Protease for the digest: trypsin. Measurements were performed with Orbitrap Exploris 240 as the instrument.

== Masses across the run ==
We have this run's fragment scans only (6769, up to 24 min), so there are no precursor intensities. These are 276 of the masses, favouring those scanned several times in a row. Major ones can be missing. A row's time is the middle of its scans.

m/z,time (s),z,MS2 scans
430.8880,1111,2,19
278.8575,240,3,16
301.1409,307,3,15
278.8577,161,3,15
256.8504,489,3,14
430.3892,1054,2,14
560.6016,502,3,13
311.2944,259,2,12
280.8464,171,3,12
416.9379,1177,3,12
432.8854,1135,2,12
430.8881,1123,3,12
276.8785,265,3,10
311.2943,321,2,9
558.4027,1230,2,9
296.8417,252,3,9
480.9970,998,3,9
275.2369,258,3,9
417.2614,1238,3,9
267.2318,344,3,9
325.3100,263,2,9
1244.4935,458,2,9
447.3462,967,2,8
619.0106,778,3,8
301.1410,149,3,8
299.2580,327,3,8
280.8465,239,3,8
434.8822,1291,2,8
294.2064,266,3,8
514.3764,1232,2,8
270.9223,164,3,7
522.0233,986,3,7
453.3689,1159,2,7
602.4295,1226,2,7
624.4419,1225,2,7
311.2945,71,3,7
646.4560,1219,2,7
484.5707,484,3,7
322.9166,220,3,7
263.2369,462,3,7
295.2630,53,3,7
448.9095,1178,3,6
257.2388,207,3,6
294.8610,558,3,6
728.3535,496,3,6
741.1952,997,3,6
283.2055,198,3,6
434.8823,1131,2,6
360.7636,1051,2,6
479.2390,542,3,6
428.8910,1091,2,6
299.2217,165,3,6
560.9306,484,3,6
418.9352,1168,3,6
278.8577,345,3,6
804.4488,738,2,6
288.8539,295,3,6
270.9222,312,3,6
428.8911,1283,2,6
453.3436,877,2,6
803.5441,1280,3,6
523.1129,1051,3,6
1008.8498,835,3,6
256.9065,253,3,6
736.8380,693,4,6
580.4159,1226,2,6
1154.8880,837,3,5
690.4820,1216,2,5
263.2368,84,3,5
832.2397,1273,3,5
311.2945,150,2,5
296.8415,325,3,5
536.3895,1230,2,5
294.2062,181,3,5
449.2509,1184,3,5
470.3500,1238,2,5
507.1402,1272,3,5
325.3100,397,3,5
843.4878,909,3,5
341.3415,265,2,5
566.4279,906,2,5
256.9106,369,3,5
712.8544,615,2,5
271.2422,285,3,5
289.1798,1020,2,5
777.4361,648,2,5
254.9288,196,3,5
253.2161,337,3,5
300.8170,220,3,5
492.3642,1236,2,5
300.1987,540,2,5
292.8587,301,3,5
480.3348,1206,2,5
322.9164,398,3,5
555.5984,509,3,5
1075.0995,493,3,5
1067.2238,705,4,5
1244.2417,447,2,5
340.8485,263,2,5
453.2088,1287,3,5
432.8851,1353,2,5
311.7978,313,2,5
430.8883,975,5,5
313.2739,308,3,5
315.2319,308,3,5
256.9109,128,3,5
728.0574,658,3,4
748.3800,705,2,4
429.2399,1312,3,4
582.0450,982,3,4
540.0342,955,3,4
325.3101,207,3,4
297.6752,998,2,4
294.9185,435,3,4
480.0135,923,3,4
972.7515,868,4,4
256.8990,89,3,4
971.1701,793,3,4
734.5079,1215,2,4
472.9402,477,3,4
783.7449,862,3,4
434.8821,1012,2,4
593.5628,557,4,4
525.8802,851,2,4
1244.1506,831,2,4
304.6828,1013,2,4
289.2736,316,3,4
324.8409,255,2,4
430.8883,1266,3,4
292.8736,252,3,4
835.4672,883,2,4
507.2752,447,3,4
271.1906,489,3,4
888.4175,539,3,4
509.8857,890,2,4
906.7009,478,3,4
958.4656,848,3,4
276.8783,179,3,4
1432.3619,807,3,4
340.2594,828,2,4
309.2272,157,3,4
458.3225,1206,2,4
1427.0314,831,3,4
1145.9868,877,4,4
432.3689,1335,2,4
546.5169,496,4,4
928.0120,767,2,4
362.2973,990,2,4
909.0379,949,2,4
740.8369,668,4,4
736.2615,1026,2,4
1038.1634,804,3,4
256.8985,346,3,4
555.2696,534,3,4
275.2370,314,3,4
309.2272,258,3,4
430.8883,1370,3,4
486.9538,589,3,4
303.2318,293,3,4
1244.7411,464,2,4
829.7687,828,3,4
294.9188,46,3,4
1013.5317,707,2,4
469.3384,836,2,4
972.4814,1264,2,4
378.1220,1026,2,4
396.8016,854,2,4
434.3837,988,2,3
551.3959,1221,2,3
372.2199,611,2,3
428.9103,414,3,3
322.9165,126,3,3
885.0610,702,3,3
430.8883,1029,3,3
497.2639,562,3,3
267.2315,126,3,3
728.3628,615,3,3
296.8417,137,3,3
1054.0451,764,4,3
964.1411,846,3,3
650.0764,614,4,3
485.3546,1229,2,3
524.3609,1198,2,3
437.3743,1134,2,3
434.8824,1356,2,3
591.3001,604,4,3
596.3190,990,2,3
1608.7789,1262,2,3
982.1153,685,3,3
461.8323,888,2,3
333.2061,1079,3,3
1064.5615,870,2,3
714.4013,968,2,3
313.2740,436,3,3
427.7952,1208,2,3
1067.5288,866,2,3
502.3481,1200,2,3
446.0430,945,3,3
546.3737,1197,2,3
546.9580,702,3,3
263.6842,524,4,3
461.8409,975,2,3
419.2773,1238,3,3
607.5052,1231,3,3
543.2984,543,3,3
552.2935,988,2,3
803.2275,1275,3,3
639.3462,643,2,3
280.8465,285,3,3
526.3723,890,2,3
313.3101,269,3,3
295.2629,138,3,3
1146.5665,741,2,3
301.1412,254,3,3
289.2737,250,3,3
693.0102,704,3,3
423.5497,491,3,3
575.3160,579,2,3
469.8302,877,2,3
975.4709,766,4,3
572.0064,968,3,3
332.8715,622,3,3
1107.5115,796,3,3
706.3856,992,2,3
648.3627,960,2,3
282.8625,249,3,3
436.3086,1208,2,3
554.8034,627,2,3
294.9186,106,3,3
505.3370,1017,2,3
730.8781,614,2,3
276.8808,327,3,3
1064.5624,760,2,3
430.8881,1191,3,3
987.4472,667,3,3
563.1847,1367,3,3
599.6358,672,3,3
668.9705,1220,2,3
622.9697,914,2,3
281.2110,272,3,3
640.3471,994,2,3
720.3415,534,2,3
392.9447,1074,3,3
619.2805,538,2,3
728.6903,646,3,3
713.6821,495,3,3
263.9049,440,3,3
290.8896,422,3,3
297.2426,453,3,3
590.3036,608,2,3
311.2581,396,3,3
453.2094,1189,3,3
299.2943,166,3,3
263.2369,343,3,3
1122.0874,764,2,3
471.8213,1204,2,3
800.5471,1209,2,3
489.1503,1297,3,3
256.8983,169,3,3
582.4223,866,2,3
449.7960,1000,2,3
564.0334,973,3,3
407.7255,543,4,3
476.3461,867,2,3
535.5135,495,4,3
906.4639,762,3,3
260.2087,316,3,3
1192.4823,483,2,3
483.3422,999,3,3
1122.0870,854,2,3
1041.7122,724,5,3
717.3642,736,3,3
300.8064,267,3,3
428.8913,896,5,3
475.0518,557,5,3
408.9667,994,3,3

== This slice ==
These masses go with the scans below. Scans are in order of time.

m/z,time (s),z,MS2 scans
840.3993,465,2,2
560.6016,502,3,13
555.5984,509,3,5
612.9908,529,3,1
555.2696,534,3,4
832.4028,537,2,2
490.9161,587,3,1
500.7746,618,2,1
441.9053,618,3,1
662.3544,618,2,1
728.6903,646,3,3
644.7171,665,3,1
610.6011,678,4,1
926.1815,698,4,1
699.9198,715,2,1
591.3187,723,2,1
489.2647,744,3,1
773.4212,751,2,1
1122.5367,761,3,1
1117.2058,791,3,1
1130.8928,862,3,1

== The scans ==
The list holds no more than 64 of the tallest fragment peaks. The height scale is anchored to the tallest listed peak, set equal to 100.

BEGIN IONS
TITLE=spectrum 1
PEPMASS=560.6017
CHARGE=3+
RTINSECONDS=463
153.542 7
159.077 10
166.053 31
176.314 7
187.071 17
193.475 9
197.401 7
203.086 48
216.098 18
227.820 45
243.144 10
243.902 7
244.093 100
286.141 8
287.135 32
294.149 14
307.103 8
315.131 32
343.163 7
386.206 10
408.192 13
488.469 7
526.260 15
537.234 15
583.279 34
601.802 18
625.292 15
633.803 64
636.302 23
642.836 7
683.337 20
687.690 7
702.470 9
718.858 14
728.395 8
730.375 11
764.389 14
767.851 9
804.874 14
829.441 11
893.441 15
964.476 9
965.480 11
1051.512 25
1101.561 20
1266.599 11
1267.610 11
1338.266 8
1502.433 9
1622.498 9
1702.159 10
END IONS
Marked peaks:
int(SA) 159.08
y1 166.05
int(DA) 187.07
a3 216.10
int(NK) 243.14
b3 244.09
int(DAV) 286.14
a4 287.14
y2 294.15
b4 315.13
int(VEN) 343.16
int(AVTN) 386.21
y3 408.19
y9 2+ 526.26
y4 537.23
y10 2+ 583.28
y11-CH4SO 2+ 601.80
y11-NH3 2+ 625.29
y11 2+ 633.80
y5 636.30
y12 2+ 683.34
y13 2+ 718.86
y14-NH3 2+ 767.85
y15 2+ 804.87
y7-CH4SO 829.44
y7 893.44
y8 964.48
y8 isotope 965.48
y9 1051.51
y10-CH4SO 1101.56
y11 1266.60
y11 isotope 1267.61
Peptide matches:
- AGDAVTNSAEKVENKM(+15.99) [99%]

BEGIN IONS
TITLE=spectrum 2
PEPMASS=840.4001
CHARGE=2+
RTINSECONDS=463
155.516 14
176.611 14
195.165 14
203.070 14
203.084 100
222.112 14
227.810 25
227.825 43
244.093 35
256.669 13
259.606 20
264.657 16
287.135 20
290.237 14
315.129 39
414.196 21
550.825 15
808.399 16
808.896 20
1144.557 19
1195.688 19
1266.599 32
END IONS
The same neutral mass as scan 1, at another charge and at about the same time. The peaks in common include that scan's b3, b4 and y11.
Marked peaks:
b3 244.09
a4 287.14
b4 315.13
b5 414.20
precursor-CH4SO 2+ 808.40
precursor-CH4SO 2+ isotope 808.90
y11 1266.60
Peptide matches:
- AGDAVTNSAEKVENKM(+15.99) [60%]
- something else [40%]

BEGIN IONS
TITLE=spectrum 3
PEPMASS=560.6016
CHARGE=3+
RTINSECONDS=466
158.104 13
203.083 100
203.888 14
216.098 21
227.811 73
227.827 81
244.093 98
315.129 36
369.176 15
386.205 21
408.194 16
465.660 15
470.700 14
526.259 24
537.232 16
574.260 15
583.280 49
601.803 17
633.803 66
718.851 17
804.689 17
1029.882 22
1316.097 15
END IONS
Same precursor as scan 1 and at about the same time. The peaks in common include scan 1's b3, b4, y3, y4, y9 2+, y10 2+, y11 2+ and y13 2+.
Marked peaks:
a3 216.10
b3 244.09
b4 315.13
int(AVTN) 386.21
y3 408.19
y9 2+ 526.26
y4 537.23
y10 2+ 583.28
y11-CH4SO 2+ 601.80
y11 2+ 633.80
y13 2+ 718.85
Peptide matches:
- AGDAVTNSAEKVENKM(+15.99) [90%]

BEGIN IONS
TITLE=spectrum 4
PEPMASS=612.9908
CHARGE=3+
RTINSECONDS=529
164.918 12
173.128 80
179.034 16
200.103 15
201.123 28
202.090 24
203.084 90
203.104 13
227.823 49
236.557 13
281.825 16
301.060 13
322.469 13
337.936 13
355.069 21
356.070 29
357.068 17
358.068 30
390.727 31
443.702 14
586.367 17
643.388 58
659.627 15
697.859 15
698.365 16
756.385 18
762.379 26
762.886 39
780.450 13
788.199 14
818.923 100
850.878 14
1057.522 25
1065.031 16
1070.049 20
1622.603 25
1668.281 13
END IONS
Marked peaks: none made
Peptide matches: not identified

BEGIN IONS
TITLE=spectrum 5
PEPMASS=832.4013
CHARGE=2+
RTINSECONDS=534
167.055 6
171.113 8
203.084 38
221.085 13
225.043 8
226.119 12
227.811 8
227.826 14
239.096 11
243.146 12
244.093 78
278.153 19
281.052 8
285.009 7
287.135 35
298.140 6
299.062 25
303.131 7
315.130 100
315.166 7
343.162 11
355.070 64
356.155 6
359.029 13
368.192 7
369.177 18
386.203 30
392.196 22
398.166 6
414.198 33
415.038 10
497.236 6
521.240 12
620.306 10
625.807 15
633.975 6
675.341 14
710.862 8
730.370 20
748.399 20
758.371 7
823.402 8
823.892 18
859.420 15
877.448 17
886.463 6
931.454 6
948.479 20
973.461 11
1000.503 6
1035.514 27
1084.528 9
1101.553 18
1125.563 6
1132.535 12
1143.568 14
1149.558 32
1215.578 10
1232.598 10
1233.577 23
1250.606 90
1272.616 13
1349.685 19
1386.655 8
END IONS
Relative to scan 3, this peptide measures about 15.99 Da lighter. Recurring here: that scan's b3 and b4. Moved by the same mass, divided by the ion's charge: that scan's y3 to 392.20, y4 to 521.24, y11 2+ to 625.81, y13 2+ to 710.86.
Marked peaks:
int(AV) 171.11
int(NK) 243.15
b3 244.09
y2 278.15
a4 287.14
int(TNS) 303.13
b4 315.13
int(VTN) 315.17
int(VEN) 343.16
a5 386.20
y3 392.20
b5 414.20
b6-H2O 497.24
y4 521.24
y5 620.31
y11 2+ 625.81
y12 2+ 675.34
y13 2+ 710.86
y6 748.40
precursor-H2O 2+ 823.40
precursor-NH3 2+ 823.89
y7 877.45
y8-NH3 931.45
y8 948.48
y9 1035.51
b12-H2O 1125.56
y10-NH3 1132.54
b12 1143.57
y10 1149.56
y11-H2O 1232.60
y11-NH3 1233.58
y11 1250.61
b13 1272.62
y12 1349.69
b14 1386.66
Peptide matches:
- AGDAVTNSAEKVENKM [99%]

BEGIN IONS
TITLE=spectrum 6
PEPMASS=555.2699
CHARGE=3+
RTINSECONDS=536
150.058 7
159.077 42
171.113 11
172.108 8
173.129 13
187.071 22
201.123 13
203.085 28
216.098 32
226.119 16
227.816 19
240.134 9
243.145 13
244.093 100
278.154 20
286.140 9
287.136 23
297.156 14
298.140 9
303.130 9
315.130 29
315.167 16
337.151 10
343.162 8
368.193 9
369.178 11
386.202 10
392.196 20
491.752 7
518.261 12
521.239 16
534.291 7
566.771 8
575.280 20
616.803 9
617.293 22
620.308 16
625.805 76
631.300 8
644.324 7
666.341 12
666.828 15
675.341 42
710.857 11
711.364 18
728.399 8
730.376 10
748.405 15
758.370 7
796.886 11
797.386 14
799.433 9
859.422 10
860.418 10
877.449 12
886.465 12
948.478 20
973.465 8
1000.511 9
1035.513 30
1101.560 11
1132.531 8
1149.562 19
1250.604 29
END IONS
The same neutral mass as scan 5, at another charge and at about the same time. Recurring here: that scan's y7, y8, y9, y10, y11, y11 2+, y12 2+ and y13 2+.
Marked peaks:
y1 150.06
int(SA) 159.08
int(AV) 171.11
int(VT-CO) 173.13
int(DA) 187.07
int(VT) 201.12
a3 216.10
int(NK) 243.15
b3 244.09
y2 278.15
int(DAV) 286.14
a4 287.14
int(VTN-H2O) 297.16
int(TNS) 303.13
b4 315.13
int(VTN) 315.17
int(VEN) 343.16
int(AVTN) 386.20
y3 392.20
y9 2+ 518.26
y4 521.24
y10-NH3 2+ 566.77
y10 2+ 575.28
y11-H2O 2+ 616.80
y11-NH3 2+ 617.29
y5 620.31
y11 2+ 625.81
y12-H2O 2+ 666.34
y12-NH3 2+ 666.83
y12 2+ 675.34
y13 2+ 710.86
y13 2+ isotope 711.36
y6 748.41
y15 2+ 796.89
y15 2+ isotope 797.39
y7-NH3 860.42
y7 877.45
y8 948.48
y9 1035.51
y10-NH3 1132.53
y10 1149.56
y11 1250.60
Peptide matches:
- AGDAVTNSAEKVENKM [99%]

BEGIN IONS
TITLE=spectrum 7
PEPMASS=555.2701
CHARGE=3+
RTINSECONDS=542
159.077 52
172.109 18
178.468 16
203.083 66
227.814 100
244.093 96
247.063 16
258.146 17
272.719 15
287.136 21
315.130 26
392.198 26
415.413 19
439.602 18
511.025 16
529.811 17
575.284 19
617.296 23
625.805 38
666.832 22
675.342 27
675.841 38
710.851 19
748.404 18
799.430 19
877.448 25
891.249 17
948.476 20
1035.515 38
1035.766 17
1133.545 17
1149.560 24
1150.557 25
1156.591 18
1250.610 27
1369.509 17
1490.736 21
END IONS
Same neutral mass as scan 5, in a different charge state and at about the same time. Shared peaks include that scan's y6, y7, y8, y9, y10, y11, y11 2+ and y12 2+.
Marked peaks:
int(SA) 159.08
b3 244.09
int(EK) 258.15
a4 287.14
b4 315.13
y3 392.20
y10 2+ 575.28
y11-NH3 2+ 617.30
y11 2+ 625.81
y12-NH3 2+ 666.83
y12 2+ 675.34
y12 2+ isotope 675.84
y6 748.40
y7 877.45
y8 948.48
y9 1035.52
y10 1149.56
y10 isotope 1150.56
y11 1250.61
Peptide matches:
- AGDAVTNSAEKVENKM [99%]

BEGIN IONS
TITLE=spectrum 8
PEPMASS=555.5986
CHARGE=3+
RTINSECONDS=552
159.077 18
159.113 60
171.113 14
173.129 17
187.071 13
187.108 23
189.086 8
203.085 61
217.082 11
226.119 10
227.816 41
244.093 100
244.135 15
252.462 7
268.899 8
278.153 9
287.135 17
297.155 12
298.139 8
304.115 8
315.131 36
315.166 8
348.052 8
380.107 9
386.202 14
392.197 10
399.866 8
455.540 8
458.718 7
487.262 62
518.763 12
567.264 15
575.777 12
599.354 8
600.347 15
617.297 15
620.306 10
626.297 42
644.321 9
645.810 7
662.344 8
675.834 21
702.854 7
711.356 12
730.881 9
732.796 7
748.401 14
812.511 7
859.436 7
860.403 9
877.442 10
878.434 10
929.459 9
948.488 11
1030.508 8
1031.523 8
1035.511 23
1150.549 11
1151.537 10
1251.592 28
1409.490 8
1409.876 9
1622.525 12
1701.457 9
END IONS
Relative to scan 7, this peptide measures about 0.99 Da heavier. Shared peaks include that scan's b3, b4, y3, y6, y7, y8 and y9. Moved by the same mass, divided by the ion's charge: scan 7's y10 to 1150.55, y10 2+ to 575.78, y11 to 1251.59, y11 2+ to 626.30, y12 2+ to 675.83.
Marked peaks:
b3 244.09
y2 278.15
a4 287.14
int(TN(+0.98)S) 304.12
b4 315.13
y3 392.20
y10-NH3 2+ 567.26
y10 2+ 575.78
y11-H2O 2+ 617.30
y5 620.31
y11 2+ 626.30
y12 2+ 675.83
y13 2+ 711.36
y6 748.40
y7-H2O 859.44
y7-NH3 860.40
y7 877.44
y8 948.49
y9 1035.51
y10 1150.55
y11 1251.59
Peptide matches:
- AGDAVTN(+0.98)SAEKVENKM [99%]

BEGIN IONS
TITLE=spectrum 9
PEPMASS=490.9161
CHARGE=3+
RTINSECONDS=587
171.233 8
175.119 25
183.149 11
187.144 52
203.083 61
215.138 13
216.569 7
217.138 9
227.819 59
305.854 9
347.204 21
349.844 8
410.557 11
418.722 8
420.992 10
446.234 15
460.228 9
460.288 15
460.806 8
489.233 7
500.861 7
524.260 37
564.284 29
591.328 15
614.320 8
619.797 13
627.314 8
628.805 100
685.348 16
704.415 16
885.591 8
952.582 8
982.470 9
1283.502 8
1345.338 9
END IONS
Marked peaks:
y1 175.12
a2 187.14
b2 215.14
y3 347.20
y7 2+ 418.72
int(YFGR) 524.26
y9 2+ 564.28
y10-H2O 2+ 619.80
y10 2+ 628.81
y11 2+ 685.35
y8-NH3 982.47
Peptide matches:
- TLEQYFGRETAR [99%]

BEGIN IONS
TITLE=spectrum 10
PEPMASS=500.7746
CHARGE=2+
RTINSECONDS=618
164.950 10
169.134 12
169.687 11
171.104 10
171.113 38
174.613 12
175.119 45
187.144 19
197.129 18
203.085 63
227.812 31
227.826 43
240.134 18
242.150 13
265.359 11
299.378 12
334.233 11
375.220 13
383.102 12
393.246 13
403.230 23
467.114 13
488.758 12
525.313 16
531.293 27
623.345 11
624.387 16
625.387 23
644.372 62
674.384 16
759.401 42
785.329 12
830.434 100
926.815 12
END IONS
Marked peaks:
b2 171.11
y1 175.12
b3 242.15
y3 403.23
y4 531.29
y5 644.37
y6 759.40
y7 830.43
Peptide matches:
- GIADIQLDR [99%]

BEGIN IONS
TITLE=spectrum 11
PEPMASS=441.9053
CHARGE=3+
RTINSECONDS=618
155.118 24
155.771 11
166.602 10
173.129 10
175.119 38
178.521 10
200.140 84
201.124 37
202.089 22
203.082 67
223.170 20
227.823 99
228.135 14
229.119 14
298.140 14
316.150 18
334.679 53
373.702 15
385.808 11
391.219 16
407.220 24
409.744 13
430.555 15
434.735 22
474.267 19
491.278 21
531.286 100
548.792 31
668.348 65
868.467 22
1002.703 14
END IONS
Marked peaks:
int(LS-CO) 173.13
y1 175.12
a2 200.14
int(LS) 201.12
b2 228.14
int(ID) 229.12
int(DLS-H2O) 298.14
int(DLS) 316.15
y6 2+ 334.68
y7 2+ 391.22
y8 2+ 434.74
y4 474.27
y9 2+ 491.28
y5 531.29
y10 2+ 548.79
y6 668.35
y8 868.47
Peptide matches:
- NIDLSLHGAIDR [99%]

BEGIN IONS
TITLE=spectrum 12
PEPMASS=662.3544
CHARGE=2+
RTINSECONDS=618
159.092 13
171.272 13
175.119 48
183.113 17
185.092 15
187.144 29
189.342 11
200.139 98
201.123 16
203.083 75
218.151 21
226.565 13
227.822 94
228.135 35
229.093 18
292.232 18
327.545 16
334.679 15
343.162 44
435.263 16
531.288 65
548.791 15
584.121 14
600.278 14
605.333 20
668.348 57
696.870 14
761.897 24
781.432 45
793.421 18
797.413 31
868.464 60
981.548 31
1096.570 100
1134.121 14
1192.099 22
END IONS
The same neutral mass as scan 11, at another charge and at about the same time. Recurring here: scan 11's b2, y1, y5, y6, y6 2+, y8 and y10 2+.
Marked peaks:
y1 175.12
int(LS-H2O) 183.11
a2 200.14
int(LS) 201.12
b2 228.14
y6 2+ 334.68
b3 343.16
y5 531.29
y10 2+ 548.79
y11 2+ 605.33
y6 668.35
y7 781.43
b7 793.42
y8 868.46
y9 981.55
y10 1096.57
Peptide matches:
- NIDLSLHGAIDR [99%]

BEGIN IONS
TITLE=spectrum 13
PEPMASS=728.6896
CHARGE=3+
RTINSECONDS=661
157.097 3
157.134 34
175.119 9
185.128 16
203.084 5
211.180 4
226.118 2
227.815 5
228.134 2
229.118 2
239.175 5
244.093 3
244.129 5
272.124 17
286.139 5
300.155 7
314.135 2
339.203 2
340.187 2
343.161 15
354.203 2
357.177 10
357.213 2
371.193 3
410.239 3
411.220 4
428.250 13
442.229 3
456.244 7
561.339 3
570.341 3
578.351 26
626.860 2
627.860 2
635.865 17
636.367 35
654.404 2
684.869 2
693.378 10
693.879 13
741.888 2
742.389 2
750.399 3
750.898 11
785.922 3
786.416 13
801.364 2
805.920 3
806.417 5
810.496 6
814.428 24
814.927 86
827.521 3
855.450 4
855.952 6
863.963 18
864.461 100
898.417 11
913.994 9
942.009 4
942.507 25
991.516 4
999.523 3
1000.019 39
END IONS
Marked peaks:
y1 175.12
b5 561.34
y6 801.36
y7 898.42
b9-H2O 942.51
Peptide matches:
- KAVVYPSTNYYPYGWGYR [60%]
- something else [40%]
Likely interfering peptide: ALDGVVGANDDQTVGVNILRR/3 at m/z 728.06, with b2 185.13, b3 300.16, b4 357.18, b5 456.24, y7 827.52

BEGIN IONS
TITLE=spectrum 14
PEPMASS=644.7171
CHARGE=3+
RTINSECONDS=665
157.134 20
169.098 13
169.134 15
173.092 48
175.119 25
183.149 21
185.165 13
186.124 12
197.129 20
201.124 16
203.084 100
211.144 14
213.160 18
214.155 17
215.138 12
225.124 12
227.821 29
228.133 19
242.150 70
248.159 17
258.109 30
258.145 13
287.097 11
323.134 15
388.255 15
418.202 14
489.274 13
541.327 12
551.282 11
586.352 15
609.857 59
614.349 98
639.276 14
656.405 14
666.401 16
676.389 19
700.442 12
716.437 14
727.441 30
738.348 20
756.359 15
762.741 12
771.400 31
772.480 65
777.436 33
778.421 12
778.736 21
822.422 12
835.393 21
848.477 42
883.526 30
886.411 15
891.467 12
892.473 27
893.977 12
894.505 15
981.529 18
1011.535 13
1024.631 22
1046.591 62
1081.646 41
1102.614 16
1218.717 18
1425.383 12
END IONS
Marked peaks:
y1 175.12
b3-H2O 258.11
y10 2+ 541.33
y11 2+ 609.86
y12 2+ 666.40
y6 700.44
y14 2+ 772.48
y9 1024.63
y10 1081.65
y11 1218.72
Peptide matches:
- SSTILVIHGPNLNLLGKR [90%]
Likely interfering peptide: LQYGVIPELQK/2 at m/z 644.37, with b2 242.15, y3 388.26, y5 614.35, y8 883.53, y9 1046.59

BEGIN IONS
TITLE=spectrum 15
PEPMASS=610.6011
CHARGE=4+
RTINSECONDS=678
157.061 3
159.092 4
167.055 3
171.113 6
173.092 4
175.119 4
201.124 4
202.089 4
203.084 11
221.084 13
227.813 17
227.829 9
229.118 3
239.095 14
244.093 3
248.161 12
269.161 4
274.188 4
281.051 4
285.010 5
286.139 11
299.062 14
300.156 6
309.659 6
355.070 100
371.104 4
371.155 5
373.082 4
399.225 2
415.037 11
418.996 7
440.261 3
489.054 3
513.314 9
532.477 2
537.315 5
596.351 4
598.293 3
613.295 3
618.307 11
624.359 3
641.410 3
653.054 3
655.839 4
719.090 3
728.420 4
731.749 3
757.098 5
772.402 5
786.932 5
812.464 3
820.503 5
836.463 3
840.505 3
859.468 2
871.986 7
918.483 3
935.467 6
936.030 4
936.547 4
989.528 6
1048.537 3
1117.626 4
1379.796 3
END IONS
Marked peaks:
b2 171.11
y3-H2O 2+ 173.09
y2 248.16
b3 286.14
int(DLA) 300.16
y6 2+ 309.66
int(PASD) 371.16
b4 399.23
y6 618.31
y18 3+ 624.36
y22 3+ 757.10
y15 2+ 786.93
y16 2+ 836.46
y17 2+ 871.99
y9 918.48
y18 2+ 936.03
y10 989.53
y11 1117.63
Peptide matches:
- GIDLAVKAVVENIKATAKPASDTK [99%]

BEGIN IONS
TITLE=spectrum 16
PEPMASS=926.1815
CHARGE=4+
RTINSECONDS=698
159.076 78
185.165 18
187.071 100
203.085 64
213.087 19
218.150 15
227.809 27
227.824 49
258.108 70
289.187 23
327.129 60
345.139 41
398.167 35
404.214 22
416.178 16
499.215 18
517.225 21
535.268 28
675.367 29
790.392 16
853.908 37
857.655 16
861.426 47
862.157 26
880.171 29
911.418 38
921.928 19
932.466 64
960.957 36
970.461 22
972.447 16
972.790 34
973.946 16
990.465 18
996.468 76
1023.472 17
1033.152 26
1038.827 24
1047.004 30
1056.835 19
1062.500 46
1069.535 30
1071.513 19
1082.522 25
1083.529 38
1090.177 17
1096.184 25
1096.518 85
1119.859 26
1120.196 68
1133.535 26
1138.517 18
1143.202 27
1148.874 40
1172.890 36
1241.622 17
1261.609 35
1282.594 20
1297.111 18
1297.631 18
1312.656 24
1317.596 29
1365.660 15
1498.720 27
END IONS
Marked peaks:
a2 159.08
b2 187.07
y2 218.15
b3 258.11
y3 289.19
b4-H2O 327.13
b4 345.14
b5-H2O 398.17
y4 404.21
b5 416.18
b6-H2O 499.22
b6 517.23
y11 2+ 535.27
y7 675.37
y8 790.39
y18 2+ 853.91
y9 861.43
y19 2+ 911.42
precursor-NH3 4+ 921.93
y10 932.47
y20 2+ 960.96
y31 3+ 972.45
y31 3+ isotope 972.79
y21 2+ 996.47
y33 3+ 1038.83
y22 2+ 1047.00
y34 3+ 1062.50
y11 1069.54
y23 2+ 1082.52
y35 3+ 1096.18
y35 3+ isotope 1096.52
y36 3+ 1119.86
y36 3+ isotope 1120.20
b37 3+ 1138.52
y37 3+ 1148.87
y13 1241.62
y14 1312.66
y16 1498.72
Peptide matches:
- DAASATAQAADHAANATATAVDHAADATAHAADATVDAAK [99%]

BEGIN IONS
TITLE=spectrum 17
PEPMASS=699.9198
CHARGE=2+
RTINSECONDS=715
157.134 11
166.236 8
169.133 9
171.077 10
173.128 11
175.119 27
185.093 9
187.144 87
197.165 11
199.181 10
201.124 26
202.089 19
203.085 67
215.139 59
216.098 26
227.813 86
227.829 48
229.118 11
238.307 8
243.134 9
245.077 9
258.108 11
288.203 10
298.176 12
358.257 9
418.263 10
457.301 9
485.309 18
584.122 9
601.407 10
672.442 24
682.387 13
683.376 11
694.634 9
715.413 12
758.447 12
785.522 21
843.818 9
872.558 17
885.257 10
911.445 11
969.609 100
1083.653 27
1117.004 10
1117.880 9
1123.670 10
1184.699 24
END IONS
Marked peaks:
int(SI-CO) 173.13
y1 175.12
int(PS) 185.09
a2 187.14
int(SI) 201.12
b2 215.14
int(TN) 216.10
y2 288.20
b3-H2O 298.18
y9 2+ 485.31
y5 601.41
y6 672.44
y7 785.52
y8 872.56
y9 969.61
y10 1083.65
y11 1184.70
Peptide matches:
- TITNPSIAVTLLR [99%]

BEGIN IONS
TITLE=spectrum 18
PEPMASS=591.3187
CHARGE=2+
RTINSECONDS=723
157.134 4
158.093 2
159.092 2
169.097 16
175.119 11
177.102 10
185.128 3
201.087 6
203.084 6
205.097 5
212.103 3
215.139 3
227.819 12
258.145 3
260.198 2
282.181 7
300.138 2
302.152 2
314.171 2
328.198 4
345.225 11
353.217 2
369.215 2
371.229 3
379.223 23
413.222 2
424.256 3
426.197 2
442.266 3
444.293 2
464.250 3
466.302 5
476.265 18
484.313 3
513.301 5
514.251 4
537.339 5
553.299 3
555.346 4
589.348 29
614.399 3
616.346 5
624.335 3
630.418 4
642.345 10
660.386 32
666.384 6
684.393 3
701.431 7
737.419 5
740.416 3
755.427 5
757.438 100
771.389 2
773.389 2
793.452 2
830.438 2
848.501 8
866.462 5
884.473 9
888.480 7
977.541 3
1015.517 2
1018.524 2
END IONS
Marked peaks:
y1-NH3 158.09
y1 175.12
a2 177.10
b2 205.10
y3-NH3 328.20
y3 345.23
y4 444.29
y6 614.40
y7 701.43
y8 848.50
y9 977.54
Peptide matches:
- GFEFSGLVVAR [90%]

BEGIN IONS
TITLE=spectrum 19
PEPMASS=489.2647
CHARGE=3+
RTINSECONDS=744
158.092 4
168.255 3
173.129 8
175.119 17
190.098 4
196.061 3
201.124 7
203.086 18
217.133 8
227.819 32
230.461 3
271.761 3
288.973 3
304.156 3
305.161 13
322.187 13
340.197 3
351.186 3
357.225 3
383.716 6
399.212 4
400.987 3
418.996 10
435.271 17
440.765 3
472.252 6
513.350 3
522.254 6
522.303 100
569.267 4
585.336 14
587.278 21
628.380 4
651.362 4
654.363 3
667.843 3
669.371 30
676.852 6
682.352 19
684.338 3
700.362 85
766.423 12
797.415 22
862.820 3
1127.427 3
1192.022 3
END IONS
Marked peaks:
y1-NH3 158.09
a2 173.13
y1 175.12
b2 201.12
y2-NH3 305.16
y2 322.19
b3-NH3 340.20
b3 357.23
y6 2+ 383.72
b7 2+ 399.21
y3 435.27
int(SRLD) 472.25
y4 522.30
b5 585.34
y5-H2O 651.36
y11-H2O 2+ 667.84
y5 669.37
y11 2+ 676.85
b6-H2O 682.35
b6 700.36
y6 766.42
b7 797.42
Peptide matches:
- LSRLDDPFSLFR [99%]

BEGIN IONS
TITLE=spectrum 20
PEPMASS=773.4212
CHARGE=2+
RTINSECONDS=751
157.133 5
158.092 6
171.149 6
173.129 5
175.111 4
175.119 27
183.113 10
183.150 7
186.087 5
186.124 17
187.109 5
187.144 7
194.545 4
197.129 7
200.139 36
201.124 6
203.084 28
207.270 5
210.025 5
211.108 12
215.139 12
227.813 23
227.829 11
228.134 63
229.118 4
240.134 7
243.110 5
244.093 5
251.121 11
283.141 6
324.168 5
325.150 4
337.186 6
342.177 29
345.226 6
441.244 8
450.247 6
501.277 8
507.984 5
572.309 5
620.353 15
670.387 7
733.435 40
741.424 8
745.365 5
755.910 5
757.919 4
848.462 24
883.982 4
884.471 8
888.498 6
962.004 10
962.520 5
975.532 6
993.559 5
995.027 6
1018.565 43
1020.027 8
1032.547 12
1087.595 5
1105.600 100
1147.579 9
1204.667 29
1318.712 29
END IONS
Marked peaks:
y1-NH3 158.09
y1 175.12
int(VS) 187.11
a2 200.14
int(ID-CO) 201.12
b2-NH3 211.11
b2 228.13
int(ID) 229.12
b3-H2O 324.17
b3-NH3 325.15
b3 342.18
b4 441.24
y3 450.25
y9-NH3 2+ 501.28
y5 620.35
y6 733.44
y7 848.46
y9 1018.57
y10-H2O 1087.60
y10 1105.60
y11 1204.67
y12 1318.71
Peptide matches:
- NINVSGIDLGLQFR [50%]
- NLNVSGIDLGLQFR [50%]
Mass alone cannot separate the I and L versions.

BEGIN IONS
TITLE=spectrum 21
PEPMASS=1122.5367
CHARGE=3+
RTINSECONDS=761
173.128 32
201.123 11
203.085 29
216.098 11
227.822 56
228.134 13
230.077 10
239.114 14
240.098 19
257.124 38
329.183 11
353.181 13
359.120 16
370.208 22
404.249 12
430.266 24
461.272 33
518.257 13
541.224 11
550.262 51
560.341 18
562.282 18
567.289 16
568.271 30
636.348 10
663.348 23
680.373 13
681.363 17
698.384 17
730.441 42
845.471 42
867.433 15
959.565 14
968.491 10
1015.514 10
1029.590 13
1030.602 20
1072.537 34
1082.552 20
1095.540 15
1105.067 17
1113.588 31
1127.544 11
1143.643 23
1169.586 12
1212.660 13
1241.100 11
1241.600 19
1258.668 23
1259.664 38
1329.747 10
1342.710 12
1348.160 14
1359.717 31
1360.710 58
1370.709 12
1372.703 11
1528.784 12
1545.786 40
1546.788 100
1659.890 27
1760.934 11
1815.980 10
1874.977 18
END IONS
Marked peaks:
a2 173.13
b2 201.12
y3-H2O 329.18
b5-H2O 541.22
y5 562.28
y9 1082.55
b10-H2O 1095.54
y10 1169.59
y21 2+ 1241.10
y21 2+ isotope 1241.60
Peptide matches:
- SINDELNVVEGM(+15.99)QFDRGYLSPYFITNAEK [60%]
- something else [40%]
Likely interfering peptide: QQLNTIWTDNAIDGLVGTGVK/2 at m/z 1122.09, with b2 257.12, b3 370.21, y4 404.25, y5 461.27, y6 560.34, b6 698.38, y8 730.44, y9 845.47, y11 1029.59, y12 1143.64, y13 1258.67, y14 1359.72, y15 1545.79

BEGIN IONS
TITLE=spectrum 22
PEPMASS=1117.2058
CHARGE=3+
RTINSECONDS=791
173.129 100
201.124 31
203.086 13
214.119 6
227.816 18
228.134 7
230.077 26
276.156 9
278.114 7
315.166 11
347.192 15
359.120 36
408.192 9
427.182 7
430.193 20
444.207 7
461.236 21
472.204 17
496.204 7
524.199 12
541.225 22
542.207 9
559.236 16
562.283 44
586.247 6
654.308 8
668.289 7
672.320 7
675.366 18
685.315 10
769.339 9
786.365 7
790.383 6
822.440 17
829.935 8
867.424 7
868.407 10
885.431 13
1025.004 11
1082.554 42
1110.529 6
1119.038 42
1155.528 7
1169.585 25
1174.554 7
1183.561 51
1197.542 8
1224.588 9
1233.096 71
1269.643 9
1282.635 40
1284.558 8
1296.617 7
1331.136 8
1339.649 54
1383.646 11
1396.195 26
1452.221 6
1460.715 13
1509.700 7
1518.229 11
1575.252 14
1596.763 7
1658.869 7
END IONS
Marked peaks:
a2 173.13
b2 201.12
int(NV) 214.12
int(IN) 228.13
int(ND) 230.08
y2 276.16
b3 315.17
y3 347.19
int(NDE) 359.12
int(PYF) 408.19
b4 430.19
y4-NH3 444.21
y4 461.24
int(INDE) 472.20
b5-H2O 541.23
b5-NH3 542.21
b5 559.24
y5 562.28
b6-H2O 654.31
b6 672.32
y6 675.37
b7-NH3 769.34
b7 786.37
y7 822.44
y14 2+ 829.94
b8-H2O 867.42
b8-NH3 868.41
b8 885.43
y17 2+ 1025.00
y9 1082.55
y19-NH3 2+ 1110.53
y19 2+ 1119.04
y10 1169.59
b21-NH3 2+ 1174.55
y20 2+ 1183.56
y21-NH3 2+ 1224.59
y21 2+ 1233.10
y22 2+ 1282.64
y23-NH3 2+ 1331.14
y23 2+ 1339.65
y24 2+ 1396.20
y25 2+ 1460.72
y26 2+ 1518.23
y27 2+ 1575.25
y14 1658.87
Peptide matches:
- SINDELNVVEGMQFDRGYLSPYFITNAEK [99%]

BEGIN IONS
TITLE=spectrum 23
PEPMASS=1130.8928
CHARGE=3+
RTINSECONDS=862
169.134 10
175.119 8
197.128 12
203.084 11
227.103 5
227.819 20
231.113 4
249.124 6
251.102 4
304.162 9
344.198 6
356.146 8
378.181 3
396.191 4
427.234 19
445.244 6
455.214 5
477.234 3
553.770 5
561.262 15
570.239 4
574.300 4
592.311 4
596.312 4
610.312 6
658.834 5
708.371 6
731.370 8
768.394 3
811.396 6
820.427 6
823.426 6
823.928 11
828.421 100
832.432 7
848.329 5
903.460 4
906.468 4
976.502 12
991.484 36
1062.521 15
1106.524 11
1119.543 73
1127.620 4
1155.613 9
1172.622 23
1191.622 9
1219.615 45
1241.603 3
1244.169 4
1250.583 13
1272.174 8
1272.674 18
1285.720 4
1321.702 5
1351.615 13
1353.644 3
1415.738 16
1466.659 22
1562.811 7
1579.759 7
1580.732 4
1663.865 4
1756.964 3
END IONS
Marked peaks:
int(PV-CO) 169.13
y1 175.12
int(PV) 197.13
int(FT-H2O) 231.11
int(FT) 249.12
y2 304.16
int(PVF) 344.20
int(FTF-H2O) 378.18
int(FTF) 396.19
int(PVFT) 445.24
int(TFID) 477.23
b9 2+ 553.77
y5 561.26
int(PVFTF) 592.31
b10 2+ 610.31
b11 2+ 658.83
b12 2+ 708.37
y7 731.37
y8-NH3 811.40
b14-H2O 2+ 823.43
b14-H2O 2+ isotope 823.93
y8 828.42
b14 2+ 832.43
y9 991.48
y10 1062.52
b9 1106.52
y11 1119.54
b10-CH4SO 1155.61
a10 1191.62
b10 1219.62
y12 1250.58
b12 1415.74
y14 1466.66
b13 1562.81
b14 1663.87
Peptide matches:
- LLDM(+15.99)AERFNLPVFTFIDTMGAYPGIGAEER as its M+1 isotope [90%]

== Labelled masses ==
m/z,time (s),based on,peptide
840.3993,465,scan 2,AGDAVTNSAEKVENKM(+15.99) (uncertain)
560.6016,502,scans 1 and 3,AGDAVTNSAEKVENKM(+15.99)
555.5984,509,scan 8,AGDAVTN(+0.98)SAEKVENKM
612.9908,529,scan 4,unlabelled
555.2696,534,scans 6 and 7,AGDAVTNSAEKVENKM
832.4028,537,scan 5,AGDAVTNSAEKVENKM
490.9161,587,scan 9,TLEQYFGRETAR
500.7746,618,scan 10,GIADIQLDR
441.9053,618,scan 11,NIDLSLHGAIDR
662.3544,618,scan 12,NIDLSLHGAIDR
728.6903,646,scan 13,KAVVYPSTNYYPYGWGYR (uncertain)
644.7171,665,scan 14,SSTILVIHGPNLNLLGKR
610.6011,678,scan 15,GIDLAVKAVVENIKATAKPASDTK
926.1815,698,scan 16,DAASATAQAADHAANATATAVDHAADATAHAADATVDAAK
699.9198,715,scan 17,TITNPSIAVTLLR
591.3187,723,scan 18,GFEFSGLVVAR
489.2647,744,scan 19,LSRLDDPFSLFR
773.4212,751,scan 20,NINVSGIDLGLQFR (I or L uncertain)
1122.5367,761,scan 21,SINDELNVVEGM(+15.99)QFDRGYLSPYFITNAEK (uncertain)
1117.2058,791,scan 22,SINDELNVVEGMQFDRGYLSPYFITNAEK
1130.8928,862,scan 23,LLDM(+15.99)AERFNLPVFTFIDTMGAYPGIGAEER as its M+1 isotope